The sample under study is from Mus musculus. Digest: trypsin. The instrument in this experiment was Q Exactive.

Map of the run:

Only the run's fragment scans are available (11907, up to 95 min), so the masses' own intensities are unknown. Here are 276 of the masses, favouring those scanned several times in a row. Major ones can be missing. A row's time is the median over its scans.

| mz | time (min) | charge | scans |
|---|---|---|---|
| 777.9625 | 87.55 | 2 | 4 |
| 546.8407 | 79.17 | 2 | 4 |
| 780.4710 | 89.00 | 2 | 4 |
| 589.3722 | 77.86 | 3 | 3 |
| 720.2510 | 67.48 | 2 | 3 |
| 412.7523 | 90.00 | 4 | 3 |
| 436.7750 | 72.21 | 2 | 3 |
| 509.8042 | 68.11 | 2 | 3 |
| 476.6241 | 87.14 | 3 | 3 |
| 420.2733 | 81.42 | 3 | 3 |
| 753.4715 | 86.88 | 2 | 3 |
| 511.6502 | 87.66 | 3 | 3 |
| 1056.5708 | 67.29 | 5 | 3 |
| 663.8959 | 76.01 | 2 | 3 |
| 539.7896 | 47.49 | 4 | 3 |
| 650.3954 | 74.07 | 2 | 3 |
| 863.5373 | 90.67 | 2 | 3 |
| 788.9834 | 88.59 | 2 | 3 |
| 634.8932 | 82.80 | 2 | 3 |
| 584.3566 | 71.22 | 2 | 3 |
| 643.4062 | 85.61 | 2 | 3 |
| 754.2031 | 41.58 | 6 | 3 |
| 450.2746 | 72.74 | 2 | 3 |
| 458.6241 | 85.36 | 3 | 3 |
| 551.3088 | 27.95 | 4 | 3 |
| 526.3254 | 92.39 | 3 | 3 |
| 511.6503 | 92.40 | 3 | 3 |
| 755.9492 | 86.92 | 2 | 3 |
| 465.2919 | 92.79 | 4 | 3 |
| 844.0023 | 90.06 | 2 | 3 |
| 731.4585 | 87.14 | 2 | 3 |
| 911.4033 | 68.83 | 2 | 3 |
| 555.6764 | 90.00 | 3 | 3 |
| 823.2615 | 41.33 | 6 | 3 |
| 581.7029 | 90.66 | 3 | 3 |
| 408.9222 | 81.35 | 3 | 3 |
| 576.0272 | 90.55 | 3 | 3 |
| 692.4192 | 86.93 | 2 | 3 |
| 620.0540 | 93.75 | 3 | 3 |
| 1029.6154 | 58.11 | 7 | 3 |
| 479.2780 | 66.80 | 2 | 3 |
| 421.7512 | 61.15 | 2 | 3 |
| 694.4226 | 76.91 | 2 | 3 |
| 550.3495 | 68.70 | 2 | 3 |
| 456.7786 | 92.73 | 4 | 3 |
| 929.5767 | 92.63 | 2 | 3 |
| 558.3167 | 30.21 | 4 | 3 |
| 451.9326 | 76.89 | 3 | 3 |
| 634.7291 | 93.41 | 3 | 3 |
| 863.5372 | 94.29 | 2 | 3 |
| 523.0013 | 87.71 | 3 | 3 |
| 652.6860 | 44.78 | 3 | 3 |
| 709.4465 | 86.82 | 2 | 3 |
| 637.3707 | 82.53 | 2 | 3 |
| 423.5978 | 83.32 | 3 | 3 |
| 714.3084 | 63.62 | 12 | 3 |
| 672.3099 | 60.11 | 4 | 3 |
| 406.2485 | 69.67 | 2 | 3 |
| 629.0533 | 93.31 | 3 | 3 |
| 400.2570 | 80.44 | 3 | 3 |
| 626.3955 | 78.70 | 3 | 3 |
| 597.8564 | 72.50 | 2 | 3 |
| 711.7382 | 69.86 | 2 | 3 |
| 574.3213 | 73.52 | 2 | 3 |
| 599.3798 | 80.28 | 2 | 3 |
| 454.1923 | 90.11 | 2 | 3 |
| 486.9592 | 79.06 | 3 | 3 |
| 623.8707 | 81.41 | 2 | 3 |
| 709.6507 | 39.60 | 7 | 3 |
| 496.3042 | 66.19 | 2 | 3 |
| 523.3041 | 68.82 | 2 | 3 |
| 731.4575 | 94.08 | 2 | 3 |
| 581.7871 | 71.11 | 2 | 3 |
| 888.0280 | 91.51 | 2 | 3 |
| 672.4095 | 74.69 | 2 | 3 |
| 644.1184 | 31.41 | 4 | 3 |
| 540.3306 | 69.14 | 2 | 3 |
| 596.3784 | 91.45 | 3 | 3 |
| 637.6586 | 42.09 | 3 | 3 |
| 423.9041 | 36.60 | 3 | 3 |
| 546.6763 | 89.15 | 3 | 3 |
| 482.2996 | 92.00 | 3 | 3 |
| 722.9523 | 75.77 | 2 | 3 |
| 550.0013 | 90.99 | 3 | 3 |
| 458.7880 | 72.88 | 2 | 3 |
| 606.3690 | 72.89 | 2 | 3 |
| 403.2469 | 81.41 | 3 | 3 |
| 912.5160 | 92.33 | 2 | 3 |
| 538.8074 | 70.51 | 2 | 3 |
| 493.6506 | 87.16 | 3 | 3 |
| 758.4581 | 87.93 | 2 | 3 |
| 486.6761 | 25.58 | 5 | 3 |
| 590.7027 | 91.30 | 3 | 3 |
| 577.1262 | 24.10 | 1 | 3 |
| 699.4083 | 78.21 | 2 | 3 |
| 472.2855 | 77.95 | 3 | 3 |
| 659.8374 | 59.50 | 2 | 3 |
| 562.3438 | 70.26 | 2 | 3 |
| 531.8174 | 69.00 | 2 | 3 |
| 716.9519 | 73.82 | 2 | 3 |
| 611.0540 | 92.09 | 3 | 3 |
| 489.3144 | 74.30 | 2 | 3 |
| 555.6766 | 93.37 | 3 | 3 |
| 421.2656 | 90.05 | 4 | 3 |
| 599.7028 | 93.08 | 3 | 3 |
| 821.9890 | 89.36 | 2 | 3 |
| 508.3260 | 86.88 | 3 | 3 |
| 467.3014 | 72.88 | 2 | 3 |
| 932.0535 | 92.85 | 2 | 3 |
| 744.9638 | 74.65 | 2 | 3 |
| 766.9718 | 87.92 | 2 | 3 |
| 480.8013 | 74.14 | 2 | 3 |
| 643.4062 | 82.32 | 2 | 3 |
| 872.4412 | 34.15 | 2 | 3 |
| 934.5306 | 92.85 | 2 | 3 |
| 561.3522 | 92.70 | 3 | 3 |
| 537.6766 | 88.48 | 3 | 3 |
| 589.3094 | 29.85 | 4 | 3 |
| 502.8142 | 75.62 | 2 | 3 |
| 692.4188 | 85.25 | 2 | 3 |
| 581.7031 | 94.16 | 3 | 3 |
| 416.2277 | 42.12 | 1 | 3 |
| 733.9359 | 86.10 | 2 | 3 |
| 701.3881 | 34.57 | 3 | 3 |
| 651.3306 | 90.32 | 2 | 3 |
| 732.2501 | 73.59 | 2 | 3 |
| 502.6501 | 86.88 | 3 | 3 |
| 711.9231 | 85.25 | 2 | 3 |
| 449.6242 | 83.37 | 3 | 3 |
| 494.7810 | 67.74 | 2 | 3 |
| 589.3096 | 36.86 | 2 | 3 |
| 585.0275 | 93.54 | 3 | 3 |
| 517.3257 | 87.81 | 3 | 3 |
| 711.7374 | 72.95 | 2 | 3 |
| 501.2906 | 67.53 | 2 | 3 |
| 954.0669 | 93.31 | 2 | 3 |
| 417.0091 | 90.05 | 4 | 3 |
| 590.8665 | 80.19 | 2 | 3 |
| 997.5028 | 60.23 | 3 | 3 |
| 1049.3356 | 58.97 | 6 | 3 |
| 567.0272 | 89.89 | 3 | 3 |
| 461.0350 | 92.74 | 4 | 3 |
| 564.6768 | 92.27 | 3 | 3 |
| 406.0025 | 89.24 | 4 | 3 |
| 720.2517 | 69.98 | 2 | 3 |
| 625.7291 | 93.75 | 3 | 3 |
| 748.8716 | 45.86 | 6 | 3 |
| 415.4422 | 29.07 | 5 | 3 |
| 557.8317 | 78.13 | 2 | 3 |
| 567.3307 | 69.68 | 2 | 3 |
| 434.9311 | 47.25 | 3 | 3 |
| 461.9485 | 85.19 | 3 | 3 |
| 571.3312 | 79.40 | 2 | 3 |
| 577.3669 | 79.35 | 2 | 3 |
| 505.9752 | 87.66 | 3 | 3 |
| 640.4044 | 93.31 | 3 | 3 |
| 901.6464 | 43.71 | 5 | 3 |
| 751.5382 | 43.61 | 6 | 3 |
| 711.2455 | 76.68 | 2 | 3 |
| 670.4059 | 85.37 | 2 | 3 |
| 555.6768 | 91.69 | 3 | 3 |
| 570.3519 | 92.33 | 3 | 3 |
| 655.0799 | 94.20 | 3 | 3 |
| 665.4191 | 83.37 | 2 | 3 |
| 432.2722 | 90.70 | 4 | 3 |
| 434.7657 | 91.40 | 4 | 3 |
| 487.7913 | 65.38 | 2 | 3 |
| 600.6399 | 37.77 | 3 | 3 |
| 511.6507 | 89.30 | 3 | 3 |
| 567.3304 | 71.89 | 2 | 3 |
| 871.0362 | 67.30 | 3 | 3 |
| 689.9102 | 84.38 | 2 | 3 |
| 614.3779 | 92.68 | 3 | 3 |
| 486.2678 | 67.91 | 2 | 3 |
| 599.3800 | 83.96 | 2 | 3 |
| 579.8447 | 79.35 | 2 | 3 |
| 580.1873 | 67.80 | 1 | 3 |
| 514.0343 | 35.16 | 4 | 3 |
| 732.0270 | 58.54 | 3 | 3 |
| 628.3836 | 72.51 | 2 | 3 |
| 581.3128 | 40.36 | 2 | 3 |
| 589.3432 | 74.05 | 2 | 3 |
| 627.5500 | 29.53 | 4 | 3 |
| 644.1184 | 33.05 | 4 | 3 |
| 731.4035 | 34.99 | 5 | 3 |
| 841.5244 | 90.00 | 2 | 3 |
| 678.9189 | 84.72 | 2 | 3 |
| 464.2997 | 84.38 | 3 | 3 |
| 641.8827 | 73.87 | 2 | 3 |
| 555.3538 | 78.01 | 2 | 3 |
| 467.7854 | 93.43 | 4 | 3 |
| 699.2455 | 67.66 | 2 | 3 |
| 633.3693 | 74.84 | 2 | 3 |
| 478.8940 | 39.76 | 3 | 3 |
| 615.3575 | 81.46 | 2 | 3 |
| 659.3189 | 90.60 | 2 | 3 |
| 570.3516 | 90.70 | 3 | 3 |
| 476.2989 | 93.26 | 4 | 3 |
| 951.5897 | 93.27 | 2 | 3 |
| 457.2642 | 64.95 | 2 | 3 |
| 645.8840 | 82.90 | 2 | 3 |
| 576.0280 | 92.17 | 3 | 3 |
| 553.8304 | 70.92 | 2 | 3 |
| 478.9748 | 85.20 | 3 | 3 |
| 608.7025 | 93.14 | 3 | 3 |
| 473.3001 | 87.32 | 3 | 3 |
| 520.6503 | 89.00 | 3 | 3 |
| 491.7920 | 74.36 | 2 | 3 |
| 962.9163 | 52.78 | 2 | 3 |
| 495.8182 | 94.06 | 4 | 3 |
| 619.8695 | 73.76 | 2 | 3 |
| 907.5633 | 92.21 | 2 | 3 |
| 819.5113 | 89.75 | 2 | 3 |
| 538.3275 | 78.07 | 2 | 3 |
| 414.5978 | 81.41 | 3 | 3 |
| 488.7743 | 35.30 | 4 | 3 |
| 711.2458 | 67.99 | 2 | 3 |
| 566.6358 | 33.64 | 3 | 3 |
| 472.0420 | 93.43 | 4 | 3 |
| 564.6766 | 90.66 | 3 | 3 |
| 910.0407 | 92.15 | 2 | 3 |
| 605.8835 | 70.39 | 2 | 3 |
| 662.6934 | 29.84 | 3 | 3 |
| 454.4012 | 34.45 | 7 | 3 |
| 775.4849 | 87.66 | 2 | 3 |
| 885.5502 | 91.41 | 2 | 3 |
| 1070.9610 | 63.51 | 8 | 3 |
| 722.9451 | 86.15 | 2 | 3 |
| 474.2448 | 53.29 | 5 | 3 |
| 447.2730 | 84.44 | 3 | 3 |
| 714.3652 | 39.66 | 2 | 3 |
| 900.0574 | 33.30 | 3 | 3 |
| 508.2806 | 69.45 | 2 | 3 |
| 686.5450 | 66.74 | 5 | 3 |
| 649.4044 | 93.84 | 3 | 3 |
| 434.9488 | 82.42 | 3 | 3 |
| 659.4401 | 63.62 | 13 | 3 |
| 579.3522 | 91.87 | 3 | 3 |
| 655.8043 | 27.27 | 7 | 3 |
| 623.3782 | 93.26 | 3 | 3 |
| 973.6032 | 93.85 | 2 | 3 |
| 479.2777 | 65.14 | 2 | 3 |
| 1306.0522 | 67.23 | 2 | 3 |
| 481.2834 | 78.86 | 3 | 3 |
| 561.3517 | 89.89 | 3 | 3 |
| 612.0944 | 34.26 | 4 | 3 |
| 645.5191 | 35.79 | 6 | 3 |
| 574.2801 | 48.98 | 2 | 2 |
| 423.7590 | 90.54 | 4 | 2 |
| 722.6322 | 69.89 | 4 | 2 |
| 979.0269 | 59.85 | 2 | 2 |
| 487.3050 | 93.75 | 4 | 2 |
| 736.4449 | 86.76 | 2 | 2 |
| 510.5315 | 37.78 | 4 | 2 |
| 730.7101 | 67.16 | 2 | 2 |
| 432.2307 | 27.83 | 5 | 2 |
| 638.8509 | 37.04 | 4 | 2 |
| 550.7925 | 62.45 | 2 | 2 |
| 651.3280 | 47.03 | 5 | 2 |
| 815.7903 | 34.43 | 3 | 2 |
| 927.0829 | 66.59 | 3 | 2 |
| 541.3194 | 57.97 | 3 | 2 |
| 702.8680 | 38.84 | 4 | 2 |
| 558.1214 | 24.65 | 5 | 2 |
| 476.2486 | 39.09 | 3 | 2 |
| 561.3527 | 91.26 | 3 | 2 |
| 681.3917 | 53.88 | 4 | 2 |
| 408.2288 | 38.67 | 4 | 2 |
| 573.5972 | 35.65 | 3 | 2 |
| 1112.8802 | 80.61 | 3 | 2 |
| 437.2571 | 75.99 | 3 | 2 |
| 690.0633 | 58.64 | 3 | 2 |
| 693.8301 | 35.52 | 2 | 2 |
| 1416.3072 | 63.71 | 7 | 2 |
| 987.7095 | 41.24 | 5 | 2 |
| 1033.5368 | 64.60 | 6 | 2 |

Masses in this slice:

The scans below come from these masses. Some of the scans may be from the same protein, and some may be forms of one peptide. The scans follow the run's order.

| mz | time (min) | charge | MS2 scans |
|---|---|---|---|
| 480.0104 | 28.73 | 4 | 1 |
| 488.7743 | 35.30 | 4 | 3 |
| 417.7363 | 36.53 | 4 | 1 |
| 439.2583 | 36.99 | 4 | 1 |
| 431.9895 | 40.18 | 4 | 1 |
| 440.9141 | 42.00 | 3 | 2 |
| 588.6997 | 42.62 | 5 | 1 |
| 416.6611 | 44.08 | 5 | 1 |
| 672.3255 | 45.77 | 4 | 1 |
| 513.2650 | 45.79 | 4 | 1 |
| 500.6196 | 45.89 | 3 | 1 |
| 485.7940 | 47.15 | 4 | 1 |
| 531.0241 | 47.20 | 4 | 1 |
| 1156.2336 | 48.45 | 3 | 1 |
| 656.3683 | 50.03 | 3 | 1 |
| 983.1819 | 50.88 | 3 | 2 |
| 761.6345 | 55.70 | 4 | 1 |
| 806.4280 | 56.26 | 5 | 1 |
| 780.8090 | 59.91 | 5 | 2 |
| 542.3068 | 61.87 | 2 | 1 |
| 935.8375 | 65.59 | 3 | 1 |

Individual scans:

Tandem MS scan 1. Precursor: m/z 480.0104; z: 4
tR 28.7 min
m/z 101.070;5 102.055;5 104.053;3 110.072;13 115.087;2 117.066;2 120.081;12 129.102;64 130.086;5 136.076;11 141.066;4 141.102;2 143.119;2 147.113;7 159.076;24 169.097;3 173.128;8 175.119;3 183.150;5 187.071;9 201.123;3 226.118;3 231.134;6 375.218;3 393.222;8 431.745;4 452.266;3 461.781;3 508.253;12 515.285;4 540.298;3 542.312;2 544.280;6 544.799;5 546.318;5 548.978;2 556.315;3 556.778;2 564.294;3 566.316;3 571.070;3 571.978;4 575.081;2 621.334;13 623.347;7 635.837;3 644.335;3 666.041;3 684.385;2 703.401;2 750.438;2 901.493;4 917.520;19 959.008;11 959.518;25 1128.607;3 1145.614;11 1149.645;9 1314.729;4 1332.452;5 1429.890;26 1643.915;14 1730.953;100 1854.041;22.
Possible identities:
1. DASGNKVKAEPAKIDAFR, very strong
Protein: Phosphoglycerate kinase 1 (Pgk1, P09411)
Assigned peaks:
102.055: Imm-E
120.081: Imm-F
159.076: a2
175.119: y1
187.071: b2
375.218: y6^2
393.222: y3
508.253: y4
621.334: y5
623.347: y11^2
901.493: y17^2
917.520: y8
959.008: p^2
1643.915: y15
1730.953: y16

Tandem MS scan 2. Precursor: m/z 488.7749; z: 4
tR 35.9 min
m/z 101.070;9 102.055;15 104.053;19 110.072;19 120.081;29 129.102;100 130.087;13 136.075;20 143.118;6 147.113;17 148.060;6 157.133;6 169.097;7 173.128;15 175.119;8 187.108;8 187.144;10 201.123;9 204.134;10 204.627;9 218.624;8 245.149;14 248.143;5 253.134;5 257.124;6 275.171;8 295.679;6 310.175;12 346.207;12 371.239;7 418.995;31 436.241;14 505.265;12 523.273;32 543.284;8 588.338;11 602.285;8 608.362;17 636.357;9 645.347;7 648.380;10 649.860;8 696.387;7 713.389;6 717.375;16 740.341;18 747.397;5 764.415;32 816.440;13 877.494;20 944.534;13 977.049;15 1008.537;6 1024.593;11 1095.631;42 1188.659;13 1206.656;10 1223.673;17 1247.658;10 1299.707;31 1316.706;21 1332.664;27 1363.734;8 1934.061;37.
Possible identities:
1. ARAHSIQIMKVEEIAAGK, very strong
Protein: Large ribosomal subunit protein eL20 (Rpl18a, P62717)
Assigned peaks:
101.070: Imm-Q
102.055: Imm-E
104.053: Imm-M
110.072: Imm-H
129.102: y1-H2O
130.087: y1-NH3
147.113: y1
173.128: int. SI-CO
187.108: y2-NH3
201.123: int. SI
204.134: y2
218.624: b4^2
253.134: b5-H2O^2
275.171: y3
346.207: y4
436.241: b4
505.265: b5-H2O
523.273: b5
588.338: y6
608.362: a6
636.357: b6
649.860: y12-H2O^2
717.375: y7
747.397: b13^2
764.415: b7
816.440: y8
877.494: b8
944.534: y9
1008.537: b9
1188.659: y11
1299.707: y12-NH3

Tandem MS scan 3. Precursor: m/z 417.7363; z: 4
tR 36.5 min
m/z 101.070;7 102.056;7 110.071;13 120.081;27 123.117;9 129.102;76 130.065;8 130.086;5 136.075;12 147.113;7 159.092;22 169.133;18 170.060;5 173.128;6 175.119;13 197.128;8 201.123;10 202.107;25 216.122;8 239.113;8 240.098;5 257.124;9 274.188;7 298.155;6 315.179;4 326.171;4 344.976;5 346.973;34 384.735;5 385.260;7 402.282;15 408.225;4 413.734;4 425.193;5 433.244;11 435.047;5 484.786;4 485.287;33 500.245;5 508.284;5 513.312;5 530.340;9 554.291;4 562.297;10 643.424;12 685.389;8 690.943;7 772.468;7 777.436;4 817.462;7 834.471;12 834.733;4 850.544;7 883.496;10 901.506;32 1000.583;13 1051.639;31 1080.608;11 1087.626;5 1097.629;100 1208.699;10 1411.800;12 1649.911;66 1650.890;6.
Possible identities:
1. QQWKPVEELQKVR, very strong
Protein: Normal mucosa of esophagus-specific gene 1 protein (Nmes1, Q810Q5)
Assigned peaks:
101.070: a1
102.056: Imm-E
159.092: Imm-W
175.119: y1
239.113: b2-H2O
240.098: b2-NH3
257.124: b2
274.188: y2
326.171: int. PVE
385.260: y3-NH3
402.282: y3
425.193: b3-H2O
513.312: y4-NH3
530.340: y4
643.424: y5
772.468: y6
883.496: y7-H2O
901.506: y7
1000.583: y8
1080.608: y9-NH3
1097.629: y9
1208.699: y10-NH3
1411.800: y11

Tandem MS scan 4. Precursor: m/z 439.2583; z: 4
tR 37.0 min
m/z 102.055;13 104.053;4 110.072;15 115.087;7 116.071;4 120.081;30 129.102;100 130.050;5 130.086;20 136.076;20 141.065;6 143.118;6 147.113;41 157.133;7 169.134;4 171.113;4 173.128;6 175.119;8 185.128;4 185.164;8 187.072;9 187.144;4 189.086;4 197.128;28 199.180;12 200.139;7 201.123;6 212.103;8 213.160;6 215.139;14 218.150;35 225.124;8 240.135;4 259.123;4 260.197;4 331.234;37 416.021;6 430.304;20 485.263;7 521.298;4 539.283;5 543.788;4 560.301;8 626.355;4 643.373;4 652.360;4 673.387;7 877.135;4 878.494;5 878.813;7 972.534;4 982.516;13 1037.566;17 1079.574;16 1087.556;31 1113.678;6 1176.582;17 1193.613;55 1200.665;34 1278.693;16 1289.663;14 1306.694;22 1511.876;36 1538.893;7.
Possible identities:
1. ELGEKLSKDPNIVIAK, strong
Protein: Protein disulfide-isomerase A3 (Pdia3, P27773)
Assigned peaks:
102.055: a1
129.102: y1-H2O
130.086: y1-NH3
147.113: y1
200.139: y2-H2O
201.123: y2-NH3
215.139: a2
218.150: y2
225.124: b2-H2O
331.234: y3
430.304: y4
539.283: b5-H2O
652.360: b6-H2O
982.516: b9-H2O
1079.574: b10-H2O
1193.613: b11-H2O
1306.694: b12-H2O
1511.876: y14

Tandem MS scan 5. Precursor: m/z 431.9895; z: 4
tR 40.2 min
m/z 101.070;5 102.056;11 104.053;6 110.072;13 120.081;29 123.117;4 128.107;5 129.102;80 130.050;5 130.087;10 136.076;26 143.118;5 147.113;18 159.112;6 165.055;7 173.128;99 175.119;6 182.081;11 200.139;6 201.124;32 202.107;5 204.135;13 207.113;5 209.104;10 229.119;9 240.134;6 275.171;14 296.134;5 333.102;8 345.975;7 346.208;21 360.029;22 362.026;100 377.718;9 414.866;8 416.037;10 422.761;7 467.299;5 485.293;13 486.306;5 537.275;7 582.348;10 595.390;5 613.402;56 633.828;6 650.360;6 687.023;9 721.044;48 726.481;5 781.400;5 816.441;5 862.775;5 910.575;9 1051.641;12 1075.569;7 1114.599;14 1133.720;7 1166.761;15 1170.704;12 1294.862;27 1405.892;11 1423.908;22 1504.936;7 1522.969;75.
Compared with scan 2, this peptide measures about 227.14 Da lighter. Recurring here: scan 2's y1, y2, y3, y4 and y8. Shifted by that mass: that scan's b4 to 209.104 (b2 here), b5 to 296.134 (b3 here), b7 to 537.275 (b5 here), b8 to 650.360 (b6 here), b9 to 781.400 (b7 here).
Possible identities:
1. AHSIQIMKVEEIAAGK, strong
Protein: Large ribosomal subunit protein eL20 (Rpl18a, P62717)
Assigned peaks:
101.070: Imm-Q
102.056: Imm-E
104.053: Imm-M
110.072: Imm-H
129.102: y1-H2O
130.087: y1-NH3
147.113: y1
204.135: y2
209.104: b2
275.171: y3
296.134: b3
346.208: y4
537.275: b5
633.828: b11^2
650.360: b6
781.400: b7
816.441: y8
1075.569: y10
Probable second peptide in the scan: SIVEKIQAKLPGIAKK, charge 4, m/z 431.53; its peaks: b2 201.124, y6 613.402, y7 726.481, y11 1166.761, y12 1294.862, y14 1522.969

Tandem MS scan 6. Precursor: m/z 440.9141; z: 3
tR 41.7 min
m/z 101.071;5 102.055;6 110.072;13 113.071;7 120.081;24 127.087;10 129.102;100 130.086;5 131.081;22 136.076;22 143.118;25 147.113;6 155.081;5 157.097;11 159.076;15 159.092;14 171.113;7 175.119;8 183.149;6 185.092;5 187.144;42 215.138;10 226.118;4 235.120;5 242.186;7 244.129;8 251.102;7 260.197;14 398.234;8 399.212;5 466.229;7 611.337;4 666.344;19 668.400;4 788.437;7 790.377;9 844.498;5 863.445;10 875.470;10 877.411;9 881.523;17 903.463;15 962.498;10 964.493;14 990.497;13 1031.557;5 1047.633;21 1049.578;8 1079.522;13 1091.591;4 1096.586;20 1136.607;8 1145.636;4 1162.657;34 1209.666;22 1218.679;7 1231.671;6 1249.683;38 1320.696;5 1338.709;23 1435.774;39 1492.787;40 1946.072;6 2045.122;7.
Possible identities:
1. ASDYQRLNLKL, strong
Protein: Trans-Golgi network integral membrane protein 1 (Tgoln1, Q62313) (or a close relative)
Assigned peaks:
101.071: Imm-Q
131.081: a2
136.076: Imm-Y
159.076: b2
187.144: y3^2
242.186: y2-H2O
260.197: y2
1047.633: y8
1145.636: y9-NH3
1162.657: y9
1231.671: y10-H2O
1249.683: y10

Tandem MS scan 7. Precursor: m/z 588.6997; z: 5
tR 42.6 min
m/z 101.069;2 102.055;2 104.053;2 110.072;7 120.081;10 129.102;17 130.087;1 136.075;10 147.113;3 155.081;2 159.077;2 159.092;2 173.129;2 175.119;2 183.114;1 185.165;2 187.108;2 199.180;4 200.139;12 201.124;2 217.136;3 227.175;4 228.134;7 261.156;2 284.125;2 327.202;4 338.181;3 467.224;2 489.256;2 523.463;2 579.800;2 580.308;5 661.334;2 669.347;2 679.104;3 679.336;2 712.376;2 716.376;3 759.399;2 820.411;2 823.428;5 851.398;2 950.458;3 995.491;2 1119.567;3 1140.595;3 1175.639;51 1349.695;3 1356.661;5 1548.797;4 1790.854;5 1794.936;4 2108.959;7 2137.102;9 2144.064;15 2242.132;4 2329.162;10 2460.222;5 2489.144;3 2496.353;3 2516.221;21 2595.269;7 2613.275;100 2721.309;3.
Possible identities:
1. NLVPGESVYGEKRVSISEGDDKIEYR, strong
Protein: rRNA 2'-O-methyltransferase fibrillarin (Fbl, P35550)
Assigned peaks:
102.055: Imm-E
136.075: Imm-Y
155.081: int. PG
173.129: int. SI-CO
175.119: y1
183.114: int. SI-H2O
187.108: int. SV
200.139: a2
201.124: int. SI
228.134: b2
284.125: int. PGE
327.202: b3
338.181: y2
467.224: y3
523.463: y23^5
580.308: y4
679.336: b7-H2O
820.411: y21^3
823.428: y6
1356.661: y24^2
1794.936: y15
2144.064: y18
2516.221: y22
2595.269: y23-H2O
2613.275: y23

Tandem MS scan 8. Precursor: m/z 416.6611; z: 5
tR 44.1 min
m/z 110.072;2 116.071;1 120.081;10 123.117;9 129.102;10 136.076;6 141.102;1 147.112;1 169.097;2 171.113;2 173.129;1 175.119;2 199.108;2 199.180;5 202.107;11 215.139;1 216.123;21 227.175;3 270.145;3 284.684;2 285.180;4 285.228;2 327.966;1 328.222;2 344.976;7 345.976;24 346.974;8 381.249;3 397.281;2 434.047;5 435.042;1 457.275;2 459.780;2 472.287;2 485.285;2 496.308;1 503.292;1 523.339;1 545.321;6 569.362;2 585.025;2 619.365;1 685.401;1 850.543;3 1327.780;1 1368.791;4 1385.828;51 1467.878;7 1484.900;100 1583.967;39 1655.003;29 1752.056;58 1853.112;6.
Possible identities:
1. LITPAVVSERLKIRGSLAR, strong
Protein: Small ribosomal subunit protein eS25 (Rps25, P62852)
Assigned peaks:
141.102: int. PA-CO
169.097: int. PA
171.113: int. AV
175.119: y1
199.108: int. TP
199.180: a2
215.139: int. IT
227.175: b2
270.145: int. TPA
328.222: b3
485.285: y5-H2O
496.308: b5
503.292: y5
1385.828: y12
1467.878: y13-NH3
1484.900: y13
1583.967: y14
1655.003: y15
1752.056: y16
1853.112: y17

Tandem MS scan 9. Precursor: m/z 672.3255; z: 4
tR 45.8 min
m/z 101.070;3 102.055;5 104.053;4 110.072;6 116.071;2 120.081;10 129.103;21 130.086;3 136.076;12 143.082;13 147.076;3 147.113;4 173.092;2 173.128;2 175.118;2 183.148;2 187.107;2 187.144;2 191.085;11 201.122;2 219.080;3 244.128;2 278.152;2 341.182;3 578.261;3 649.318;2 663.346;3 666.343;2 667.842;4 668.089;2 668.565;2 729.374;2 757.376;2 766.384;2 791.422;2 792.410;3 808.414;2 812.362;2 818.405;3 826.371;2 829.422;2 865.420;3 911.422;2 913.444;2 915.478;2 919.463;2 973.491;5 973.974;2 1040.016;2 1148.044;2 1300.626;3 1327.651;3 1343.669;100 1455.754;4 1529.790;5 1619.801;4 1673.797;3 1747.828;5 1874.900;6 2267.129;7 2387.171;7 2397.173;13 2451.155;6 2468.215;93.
Possible identities:
1. SMAENRHLQYERFIVAYGENMK, very strong
Protein: Thiol S-methyltransferase TMT1B (Tmt1b, Q9DD20)
Assigned peaks:
101.070: Imm-Q
102.055: Imm-E
104.053: Imm-M
110.072: Imm-H
120.081: Imm-F
129.103: y1-H2O
130.086: y1-NH3
136.076: Imm-Y
147.113: y1
191.085: a2
219.080: b2
278.152: y2
578.261: y5
649.318: b16^3
812.362: y7
826.371: b7
865.420: y14-H2O^2
911.422: y8
973.491: b16^2
1148.044: b19^2
1619.801: y13
1747.828: y14
1874.900: b15
2397.173: y19
2451.155: y20-NH3
2468.215: y20

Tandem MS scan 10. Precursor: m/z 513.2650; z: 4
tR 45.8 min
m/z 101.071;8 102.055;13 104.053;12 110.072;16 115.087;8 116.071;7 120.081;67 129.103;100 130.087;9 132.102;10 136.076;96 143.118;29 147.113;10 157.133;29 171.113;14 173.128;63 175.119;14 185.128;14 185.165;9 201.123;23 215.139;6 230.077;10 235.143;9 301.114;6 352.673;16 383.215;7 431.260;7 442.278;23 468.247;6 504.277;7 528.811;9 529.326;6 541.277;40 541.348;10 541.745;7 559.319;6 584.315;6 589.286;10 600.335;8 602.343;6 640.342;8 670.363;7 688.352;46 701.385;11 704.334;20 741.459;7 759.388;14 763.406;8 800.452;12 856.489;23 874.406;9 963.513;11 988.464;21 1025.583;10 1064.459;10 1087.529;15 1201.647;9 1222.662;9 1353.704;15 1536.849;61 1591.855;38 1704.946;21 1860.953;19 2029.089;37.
Possible identities:
1. SLSKLGDVYVNDAFGTAHR, very strong
Protein: Phosphoglycerate kinase 1 (Pgk1, P09411) (or a close relative)
Assigned peaks:
110.072: Imm-H
120.081: Imm-F
136.076: Imm-Y
173.128: a2
175.119: y1
201.123: b2
301.114: int. NDA
383.215: y3
688.352: y6
701.385: b7
759.388: y7
800.452: b8
963.513: b9
988.464: y9
1087.529: y10

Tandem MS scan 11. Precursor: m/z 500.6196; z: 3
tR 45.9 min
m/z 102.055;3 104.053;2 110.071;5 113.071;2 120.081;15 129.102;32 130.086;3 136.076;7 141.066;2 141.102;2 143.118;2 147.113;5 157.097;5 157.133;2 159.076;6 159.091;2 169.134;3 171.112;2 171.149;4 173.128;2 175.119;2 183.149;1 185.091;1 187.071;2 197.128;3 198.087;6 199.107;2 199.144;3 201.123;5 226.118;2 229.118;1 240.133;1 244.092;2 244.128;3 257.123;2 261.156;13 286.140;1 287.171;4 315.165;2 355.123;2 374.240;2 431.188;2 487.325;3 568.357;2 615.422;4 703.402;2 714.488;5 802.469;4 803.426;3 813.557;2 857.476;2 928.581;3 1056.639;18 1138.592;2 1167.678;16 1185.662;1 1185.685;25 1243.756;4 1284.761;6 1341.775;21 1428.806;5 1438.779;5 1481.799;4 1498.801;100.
Possible identities:
1. ASGVEGADVVKLLNK, very strong
Protein: Hexokinase-1 (Hk1, P17710)
Assigned peaks:
102.055: Imm-E
129.102: y1-H2O
130.086: y1-NH3
141.066: b2-H2O
147.113: y1
159.076: b2
198.087: b3-H2O
244.092: int. GAD
244.128: y2-NH3
261.156: y2
286.140: int. GVE
287.171: a4
315.165: b4
374.240: y3
487.325: y4
615.422: y5
714.488: y6
813.557: y7
928.581: y8
1056.639: y10
1167.678: y11-H2O
1185.685: y11
1284.761: y12
1341.775: y13
1428.806: y14

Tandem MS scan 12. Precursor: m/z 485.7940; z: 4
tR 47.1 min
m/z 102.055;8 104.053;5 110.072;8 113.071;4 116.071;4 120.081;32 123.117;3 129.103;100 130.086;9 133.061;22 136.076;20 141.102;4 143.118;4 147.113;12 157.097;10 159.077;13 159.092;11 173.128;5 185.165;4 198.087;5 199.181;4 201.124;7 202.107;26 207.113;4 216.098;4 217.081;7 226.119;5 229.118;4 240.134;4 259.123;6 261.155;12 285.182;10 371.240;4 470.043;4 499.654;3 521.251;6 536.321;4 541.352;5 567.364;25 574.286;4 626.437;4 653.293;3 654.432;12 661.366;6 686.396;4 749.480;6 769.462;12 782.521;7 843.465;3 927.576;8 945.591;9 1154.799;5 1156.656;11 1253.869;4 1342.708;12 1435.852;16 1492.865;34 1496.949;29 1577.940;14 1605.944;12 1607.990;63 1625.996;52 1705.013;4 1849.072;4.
Relative to scan 11, this peptide measures about 440.31 Da heavier. Recurring here: scan 11's b2 and y1. Moved by the same mass: that scan's y6 to 1154.799 (y10 here), y7 to 1253.869 (y11 here), y10 to 1496.949 (y14 here), y11 to 1625.996 (y15 here).
Possible identities:
1. ASGVEGADVVKLLNKAIKK, strong
Protein: Hexokinase-1 (Hk1, P17710)
Assigned peaks:
102.055: Imm-E
129.103: y1-H2O
130.086: y1-NH3
147.113: y1
159.077: b2
198.087: b3-H2O
216.098: b3
499.654: y14^3
1154.799: y10
1253.869: y11
1496.949: y14
1607.990: y15-H2O
1625.996: y15

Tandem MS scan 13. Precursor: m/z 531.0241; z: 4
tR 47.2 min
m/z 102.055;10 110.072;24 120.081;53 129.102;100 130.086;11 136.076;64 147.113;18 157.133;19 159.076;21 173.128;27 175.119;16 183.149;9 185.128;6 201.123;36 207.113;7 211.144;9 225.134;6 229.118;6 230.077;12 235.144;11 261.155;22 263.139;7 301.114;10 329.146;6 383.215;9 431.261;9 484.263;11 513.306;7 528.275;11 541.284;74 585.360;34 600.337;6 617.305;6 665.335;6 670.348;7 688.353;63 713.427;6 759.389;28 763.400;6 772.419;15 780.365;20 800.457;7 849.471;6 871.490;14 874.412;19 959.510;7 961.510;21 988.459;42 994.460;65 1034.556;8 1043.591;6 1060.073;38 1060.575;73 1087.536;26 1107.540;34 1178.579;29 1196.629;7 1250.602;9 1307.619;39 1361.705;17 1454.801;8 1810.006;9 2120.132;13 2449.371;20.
Against scan 10, the neutral mass is about 71.04 Da heavier. Recurring here: that scan's y1, y3, y6, y7, y9 and y10. Shifted by that mass: scan 10's b7 to 772.419 (b8 here), b8 to 871.490 (b9 here), b9 to 1034.556 (b10 here).
Possible identities:
1. ASLSKLGDVYVNDAFGTAHR, very strong
Protein: Phosphoglycerate kinase 1 (Pgk1, P09411) (or a close relative)
Assigned peaks:
110.072: Imm-H
120.081: Imm-F
136.076: Imm-Y
159.076: b2
175.119: y1
235.144: b5-H2O^2
301.114: int. NDA
329.146: int. VND
383.215: y3
484.263: y4
541.284: y5
617.305: y17^3
670.348: y6-H2O
688.353: y6
759.389: y7
772.419: b8
871.490: b9
874.412: y8
988.459: y9
1034.556: b10
1087.536: y10
1250.602: y11

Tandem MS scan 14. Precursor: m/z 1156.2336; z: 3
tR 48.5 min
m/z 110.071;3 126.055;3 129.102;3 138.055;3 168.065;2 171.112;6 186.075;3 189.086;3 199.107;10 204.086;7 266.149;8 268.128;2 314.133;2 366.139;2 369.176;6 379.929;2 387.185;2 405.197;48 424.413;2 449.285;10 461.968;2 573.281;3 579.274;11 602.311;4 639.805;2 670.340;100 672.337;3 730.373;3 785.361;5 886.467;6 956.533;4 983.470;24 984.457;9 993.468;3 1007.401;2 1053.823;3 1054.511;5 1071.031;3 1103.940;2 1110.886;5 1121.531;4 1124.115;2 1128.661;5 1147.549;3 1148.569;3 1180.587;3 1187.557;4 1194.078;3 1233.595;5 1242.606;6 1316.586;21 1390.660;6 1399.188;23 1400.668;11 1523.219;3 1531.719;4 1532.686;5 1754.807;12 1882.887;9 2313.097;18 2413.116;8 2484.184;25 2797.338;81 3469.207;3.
Possible identities:
1. VLVHPPQDGEDEPELVQKETATAPTDPPAPTST, strong
Protein: ATP-dependent Clp protease proteolytic subunit, mitochondrial (Clpp, O88696)
Assigned peaks:
110.071: Imm-H
171.112: int. PT-CO
189.086: y2-H2O
199.107: int. PT
266.149: int. PPA
314.133: int. PTD
387.185: y4-H2O
405.197: y4
449.285: b4
573.281: y6
579.274: int. PTDPPA
670.340: y7
785.361: y8
886.467: b8
983.470: y10
1054.511: y11
1147.549: b21-H2O^2
1187.557: b11
1233.595: b23-H2O^2
1242.606: b23^2
1316.586: b12
1390.660: b26-NH3^2
1399.188: b26^2
1523.219: b29-NH3^2
1531.719: b29^2
1882.887: b17
2484.184: b23
2797.338: b26

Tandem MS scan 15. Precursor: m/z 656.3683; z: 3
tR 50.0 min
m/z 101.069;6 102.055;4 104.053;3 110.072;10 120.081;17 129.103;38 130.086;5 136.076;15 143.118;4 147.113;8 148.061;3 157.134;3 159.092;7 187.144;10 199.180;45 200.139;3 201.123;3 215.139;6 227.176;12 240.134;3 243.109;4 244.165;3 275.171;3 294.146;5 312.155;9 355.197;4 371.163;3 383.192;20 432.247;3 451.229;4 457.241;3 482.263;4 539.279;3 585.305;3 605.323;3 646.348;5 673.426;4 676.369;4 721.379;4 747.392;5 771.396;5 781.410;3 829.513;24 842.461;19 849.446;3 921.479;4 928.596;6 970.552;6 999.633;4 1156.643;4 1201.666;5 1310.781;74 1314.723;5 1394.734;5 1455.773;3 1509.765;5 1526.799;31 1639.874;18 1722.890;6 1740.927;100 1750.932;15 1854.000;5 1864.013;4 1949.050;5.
Possible identities:
1. LITINQQWKPVEELQK, very strong
Protein: Normal mucosa of esophagus-specific gene 1 protein (Nmes1, Q810Q5)
Assigned peaks:
101.069: Imm-Q
102.055: Imm-E
129.103: y1-H2O
130.086: y1-NH3
147.113: y1
159.092: Imm-W
187.144: int. IT-CO
199.180: a2
215.139: int. IT
227.176: b2
243.109: int. NQ
275.171: y2
457.241: int. TINQ
646.348: y5
781.410: b13-H2O^2
842.461: y7
970.552: y8
1156.643: y9
1394.734: y11-H2O
1509.765: y12-NH3
1526.799: y12
1639.874: y13
1722.890: y14-H2O
1740.927: y14
1854.000: y15

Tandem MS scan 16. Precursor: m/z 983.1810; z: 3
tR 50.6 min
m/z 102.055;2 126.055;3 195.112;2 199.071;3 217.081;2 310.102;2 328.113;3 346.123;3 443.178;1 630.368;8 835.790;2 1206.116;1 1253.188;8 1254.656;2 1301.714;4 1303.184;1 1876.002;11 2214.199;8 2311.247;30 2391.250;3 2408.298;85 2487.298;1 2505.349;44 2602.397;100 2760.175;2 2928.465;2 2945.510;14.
Possible identities:
1. [+42.0106]-SSEPPPPPLQPPTHQTSVGLLDTPRTR, strong
Protein: Calcium-regulated heat stable protein 1 (Carhsp1, Q9CR86)
Assigned peaks:
102.055: a1
195.112: int. PP
199.071: b2-H2O
217.081: b2
328.113: b3-H2O
346.123: b3
443.178: b4
630.368: y5
1253.188: y23^2
1301.714: y24^2
1876.002: y17
2214.199: y20
2311.247: y21
2391.250: y22-NH3
2408.298: y22
2505.349: y23
2602.397: y24

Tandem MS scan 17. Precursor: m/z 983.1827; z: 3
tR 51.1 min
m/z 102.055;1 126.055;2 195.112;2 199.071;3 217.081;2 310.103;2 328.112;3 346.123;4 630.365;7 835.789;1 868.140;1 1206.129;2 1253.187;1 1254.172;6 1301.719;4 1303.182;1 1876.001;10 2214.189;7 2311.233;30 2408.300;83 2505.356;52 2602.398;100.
Same precursor as scan 16. The peaks in common include that scan's y17, y20, y21, y22, y23, y23^2, y24 and y24^2.
Possible identities:
1. [+42.0106]-SSEPPPPPLQPPTHQTSVGLLDTPRTR, strong
Protein: Calcium-regulated heat stable protein 1 (Carhsp1, Q9CR86)
Assigned peaks:
102.055: a1
195.112: int. PP
199.071: b2-H2O
217.081: b2
328.112: b3-H2O
346.123: b3
630.365: y5
868.140: y24^3
1253.187: y23^2
1301.719: y24^2
1876.001: y17
2214.189: y20
2311.233: y21
2408.300: y22
2505.356: y23
2602.398: y24

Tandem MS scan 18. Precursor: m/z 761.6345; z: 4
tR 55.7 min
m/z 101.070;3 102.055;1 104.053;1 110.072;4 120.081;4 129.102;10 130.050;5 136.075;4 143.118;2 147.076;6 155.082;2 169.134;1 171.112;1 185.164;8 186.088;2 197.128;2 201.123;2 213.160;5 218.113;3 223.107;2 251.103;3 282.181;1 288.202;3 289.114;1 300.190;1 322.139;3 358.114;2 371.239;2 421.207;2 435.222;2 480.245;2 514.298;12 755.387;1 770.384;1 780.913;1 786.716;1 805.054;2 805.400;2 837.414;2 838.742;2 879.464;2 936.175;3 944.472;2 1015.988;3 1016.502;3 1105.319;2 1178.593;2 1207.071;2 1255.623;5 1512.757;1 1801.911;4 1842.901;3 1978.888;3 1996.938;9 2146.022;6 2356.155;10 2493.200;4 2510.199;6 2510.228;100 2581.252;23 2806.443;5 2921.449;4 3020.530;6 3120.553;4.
Possible identities:
1. VLSYAPGPLDNDMQQLARETSKDPELR, strong
Protein: Sepiapterin reductase (Spr, Q64105)
Assigned peaks:
101.070: Imm-Q
102.055: Imm-E
104.053: Imm-M
136.075: Imm-Y
155.082: int. PG
185.164: a2
201.123: int. LS
213.160: b2
223.107: int. SY-CO
251.103: int. SY
282.181: b3-H2O
288.202: y2
300.190: b3
322.139: int. SYA
435.222: int. LSYA
480.245: int. PGPLD
514.298: y4
805.054: y21^3
837.414: y22^3
944.472: y25^3
1015.988: y17^2
1178.593: y20^2
1207.071: y21^2
1255.623: y22^2
1801.911: y15
2146.022: y18
2356.155: y20
2493.200: y22-NH3
2510.228: y22
2581.252: y23

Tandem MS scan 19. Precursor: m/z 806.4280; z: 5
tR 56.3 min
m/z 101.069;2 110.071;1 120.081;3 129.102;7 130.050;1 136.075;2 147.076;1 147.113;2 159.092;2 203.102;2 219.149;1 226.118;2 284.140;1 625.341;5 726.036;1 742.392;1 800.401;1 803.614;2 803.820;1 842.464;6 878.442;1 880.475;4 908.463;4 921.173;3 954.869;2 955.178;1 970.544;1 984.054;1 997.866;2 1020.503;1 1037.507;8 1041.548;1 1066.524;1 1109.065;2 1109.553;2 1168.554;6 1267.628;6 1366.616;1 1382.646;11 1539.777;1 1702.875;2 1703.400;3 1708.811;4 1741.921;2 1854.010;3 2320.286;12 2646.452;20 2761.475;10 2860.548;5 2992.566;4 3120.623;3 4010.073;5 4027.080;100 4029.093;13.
Compared with scan 15, the neutral mass is about 2061.02 Da heavier. Shared peaks include scan 15's y1, y7, y8 and y15.
Possible identities:
1. KRNPEPWEMVDPTQPQKLITINQQWKPVEELQK, strong
Protein: Normal mucosa of esophagus-specific gene 1 protein (Nmes1, Q810Q5)
Assigned peaks:
101.069: Imm-Q
129.102: y1-H2O
147.113: y1
159.092: Imm-W
625.341: b5
842.464: y7
880.475: a7
908.463: b7
921.173: y23^3
970.544: y8
984.054: y16^2
997.866: y25^3
1020.503: b8-NH3
1037.507: b8
1168.554: b9
1267.628: b10
1382.646: b11
1708.811: b14
1854.010: y15
2320.286: y19
2646.452: y22
2761.475: y23
2860.548: y24
3120.623: y26

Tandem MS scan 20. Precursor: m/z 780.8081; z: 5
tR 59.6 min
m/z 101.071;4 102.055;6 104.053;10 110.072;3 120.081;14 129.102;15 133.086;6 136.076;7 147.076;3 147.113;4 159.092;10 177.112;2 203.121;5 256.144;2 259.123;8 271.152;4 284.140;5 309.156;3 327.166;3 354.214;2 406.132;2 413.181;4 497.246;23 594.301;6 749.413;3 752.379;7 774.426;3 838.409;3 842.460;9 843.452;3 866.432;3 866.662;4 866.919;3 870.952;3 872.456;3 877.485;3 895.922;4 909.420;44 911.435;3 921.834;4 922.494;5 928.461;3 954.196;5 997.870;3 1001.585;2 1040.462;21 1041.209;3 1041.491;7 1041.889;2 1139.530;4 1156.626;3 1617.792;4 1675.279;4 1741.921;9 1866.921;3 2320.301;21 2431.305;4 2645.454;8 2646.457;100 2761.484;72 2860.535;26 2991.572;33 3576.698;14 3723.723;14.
Against scan 19, this peptide measures about 128.10 Da lighter. Shared peaks include that scan's y1, y7, y19, y22, y23, y24 and y25^3. Moved by the same mass: scan 19's b5 to 497.246 (b4 here), b8 to 909.420 (b7 here), b9 to 1040.462 (b8 here), b10 to 1139.530 (b9 here).
Possible identities:
1. RNPEPWEMVDPTQPQKLITINQQWKPVEELQK, strong
Protein: Normal mucosa of esophagus-specific gene 1 protein (Nmes1, Q810Q5)
Assigned peaks:
101.071: Imm-Q
102.055: Imm-E
104.053: Imm-M
129.102: y1-H2O
147.113: y1
159.092: Imm-W
256.144: int. PW-CO
271.152: b2
284.140: int. PW
309.156: int. PTQ-H2O
327.166: int. PTQ
354.214: int. PQK
413.181: int. EPW
497.246: b4
594.301: b5
842.460: y7
909.420: b7
954.196: y24^3
997.870: y25^3
1040.462: b8
1139.530: b9
1156.626: y9
2320.301: y19
2646.457: y22
2761.484: y23
2860.535: y24
2991.572: y25

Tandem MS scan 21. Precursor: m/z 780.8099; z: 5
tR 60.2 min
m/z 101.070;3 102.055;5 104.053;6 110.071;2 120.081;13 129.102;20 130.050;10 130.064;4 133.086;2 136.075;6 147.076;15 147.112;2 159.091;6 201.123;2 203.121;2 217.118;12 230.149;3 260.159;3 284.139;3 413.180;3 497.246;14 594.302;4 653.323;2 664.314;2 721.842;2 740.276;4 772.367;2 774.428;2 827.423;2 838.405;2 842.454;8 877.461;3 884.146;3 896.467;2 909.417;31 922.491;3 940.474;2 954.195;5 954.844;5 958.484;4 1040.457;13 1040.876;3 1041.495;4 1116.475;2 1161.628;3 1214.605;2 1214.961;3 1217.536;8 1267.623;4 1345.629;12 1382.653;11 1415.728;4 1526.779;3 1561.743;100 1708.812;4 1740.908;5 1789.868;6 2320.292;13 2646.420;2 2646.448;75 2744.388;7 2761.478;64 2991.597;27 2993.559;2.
The same precursor as scan 20. Shared peaks include that scan's b8, y1, y7, y19, y22, y23, y24^3 and y25.
Possible identities:
1. RNPEPWEMVDPTQPQKLITINQQWKPVEELQK, strong
Protein: Normal mucosa of esophagus-specific gene 1 protein (Nmes1, Q810Q5)
Assigned peaks:
101.070: Imm-Q
102.055: Imm-E
104.053: Imm-M
129.102: y1-H2O
147.112: y1
159.091: Imm-W
284.139: int. PW
413.180: int. EPW
497.246: b4
594.302: b5
842.454: y7
909.417: b7
954.195: y24^3
1040.457: b8
1040.876: y26^3
1526.779: y12
1740.908: y14
2320.292: y19
2646.448: y22
2744.388: b23
2761.478: y23
2991.597: y25

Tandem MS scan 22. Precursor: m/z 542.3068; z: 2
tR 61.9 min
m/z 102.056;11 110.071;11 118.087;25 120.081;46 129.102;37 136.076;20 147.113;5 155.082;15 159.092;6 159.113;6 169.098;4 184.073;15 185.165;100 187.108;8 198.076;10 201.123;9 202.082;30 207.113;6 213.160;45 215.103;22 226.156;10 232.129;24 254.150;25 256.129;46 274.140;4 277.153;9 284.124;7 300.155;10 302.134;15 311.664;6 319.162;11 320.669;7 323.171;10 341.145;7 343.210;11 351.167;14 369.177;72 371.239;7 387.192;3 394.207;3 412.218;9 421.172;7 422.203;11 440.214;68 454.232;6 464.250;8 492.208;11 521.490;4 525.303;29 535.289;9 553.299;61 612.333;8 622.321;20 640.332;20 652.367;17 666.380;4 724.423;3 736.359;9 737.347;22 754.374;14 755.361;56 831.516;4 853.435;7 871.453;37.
Possible identities:
1. VLPGVDALSNV, very strong
Protein: Phosphoglycerate kinase 1 (Pgk1, P09411)
Assigned peaks:
118.087: y1
185.165: a2
213.160: b2
215.103: y2-NH3
232.129: y2
254.150: int. PGV
300.155: int. DAL
302.134: y3-NH3
319.162: y3
369.177: int. PGVD
440.214: int. PGVDA
553.299: int. PGVDAL
652.367: b7
853.435: y9-H2O
871.453: y9

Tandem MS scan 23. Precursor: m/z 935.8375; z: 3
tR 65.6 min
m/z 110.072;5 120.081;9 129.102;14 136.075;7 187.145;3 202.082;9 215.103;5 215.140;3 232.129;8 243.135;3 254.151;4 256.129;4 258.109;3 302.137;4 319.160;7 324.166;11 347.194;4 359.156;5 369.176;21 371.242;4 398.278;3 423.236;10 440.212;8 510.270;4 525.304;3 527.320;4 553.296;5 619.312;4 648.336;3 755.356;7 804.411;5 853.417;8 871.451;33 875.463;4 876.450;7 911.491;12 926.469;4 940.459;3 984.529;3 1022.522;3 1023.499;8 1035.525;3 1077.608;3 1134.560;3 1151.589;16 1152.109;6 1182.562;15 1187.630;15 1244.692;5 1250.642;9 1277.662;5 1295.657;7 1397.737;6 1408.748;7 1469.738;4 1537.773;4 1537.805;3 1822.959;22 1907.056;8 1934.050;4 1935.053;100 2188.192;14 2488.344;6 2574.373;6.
Relative to scan 22, this peptide measures about 1721.89 Da heavier. The peaks in common include that scan's y2, y3 and y9. Moved by the same mass: that scan's b2 to 1935.053 (b20 here).
Possible identities:
1. VSHVSTGGGASLELLEGKVLPGVDALSNV, very strong
Protein: Phosphoglycerate kinase 1 (Pgk1, P09411)
Assigned peaks:
110.072: Imm-H
202.082: int. SN
215.103: y2-NH3
215.140: int. LE-CO
232.129: y2
243.135: int. LE
254.151: int. PGV
302.137: y3-NH3
319.160: y3
324.166: b3
369.176: int. PGVD
398.278: int. GKVL
423.236: b4
440.212: int. PGVDA
510.270: b5
553.296: int. PGVDAL
648.336: b14^2
853.417: b10
871.451: y9
911.491: b19^2
940.459: b11
984.529: y10
1035.525: b12-H2O
1152.109: b24^2
1182.562: b13
1187.630: b25^2
1277.662: b14-H2O
1295.657: b14
1397.737: y14
1408.748: b15
1537.773: b16
1907.056: a20
1935.053: b20
2188.192: b23
2574.373: b27

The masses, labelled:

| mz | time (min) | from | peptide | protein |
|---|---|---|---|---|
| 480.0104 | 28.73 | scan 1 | DASGNKVKAEPAKIDAFR | Pgk1 |
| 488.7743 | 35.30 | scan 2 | ARAHSIQIMKVEEIAAGK | Rpl18a |
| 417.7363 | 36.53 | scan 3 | QQWKPVEELQKVR | Nmes1 |
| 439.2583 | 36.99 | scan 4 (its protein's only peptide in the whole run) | ELGEKLSKDPNIVIAK | Pdia3 (rests on one peptide) |
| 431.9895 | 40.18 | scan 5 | AHSIQIMKVEEIAAGK | Rpl18a |
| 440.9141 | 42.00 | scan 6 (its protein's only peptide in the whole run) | ASDYQRLNLKL | Tgoln1 (or a close relative) (rests on one peptide) |
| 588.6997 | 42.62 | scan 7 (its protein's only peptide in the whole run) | NLVPGESVYGEKRVSISEGDDKIEYR | Fbl (rests on one peptide) |
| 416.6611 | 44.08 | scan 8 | LITPAVVSERLKIRGSLAR | Rps25 |
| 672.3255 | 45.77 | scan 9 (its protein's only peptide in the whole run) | SMAENRHLQYERFIVAYGENMK | Tmt1b (rests on one peptide) |
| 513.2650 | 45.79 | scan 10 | SLSKLGDVYVNDAFGTAHR | Pgk1 (or a close relative) |
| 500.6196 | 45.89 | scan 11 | ASGVEGADVVKLLNK | Hk1 |
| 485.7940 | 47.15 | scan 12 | ASGVEGADVVKLLNKAIKK | Hk1 |
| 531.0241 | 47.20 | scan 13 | ASLSKLGDVYVNDAFGTAHR | Pgk1 (or a close relative) |
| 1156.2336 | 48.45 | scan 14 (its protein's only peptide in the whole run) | VLVHPPQDGEDEPELVQKETATAPTDPPAPTST | Clpp (rests on one peptide) |
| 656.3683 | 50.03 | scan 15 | LITINQQWKPVEELQK | Nmes1 |
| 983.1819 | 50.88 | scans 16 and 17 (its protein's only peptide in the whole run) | [+42.0106]-SSEPPPPPLQPPTHQTSVGLLDTPRTR | Carhsp1 (rests on one peptide) |
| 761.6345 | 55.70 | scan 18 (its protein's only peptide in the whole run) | VLSYAPGPLDNDMQQLARETSKDPELR | Spr (rests on one peptide) |
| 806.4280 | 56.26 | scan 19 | KRNPEPWEMVDPTQPQKLITINQQWKPVEELQK | Nmes1 |
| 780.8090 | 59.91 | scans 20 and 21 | RNPEPWEMVDPTQPQKLITINQQWKPVEELQK | Nmes1 |
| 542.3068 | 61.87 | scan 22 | VLPGVDALSNV | Pgk1 |
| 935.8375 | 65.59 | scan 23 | VSHVSTGGGASLELLEGKVLPGVDALSNV | Pgk1 |

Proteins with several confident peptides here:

- Scans 1, 10, 13, 22 and 23: 5 peptides of Phosphoglycerate kinase 1 (Pgk1, P09411). These scans cover residues 134-171 and 389-417 of its 417 residues. 2 of the peptides could also come from a close relative.
- Scans 2 and 5: 2 peptides of Large ribosomal subunit protein eL20 (Rpl18a, P62717). These scans cover residues 119-136 of its 176 residues.
- Scans 3, 15, 19, 20 and 21: 4 peptides of Normal mucosa of esophagus-specific gene 1 protein (Nmes1, Q810Q5). These scans cover residues 45-79 of its 83 residues.
- Scans 11 and 12: 2 peptides of Hexokinase-1 (Hk1, P17710). These scans cover residues 233-251 of its 974 residues.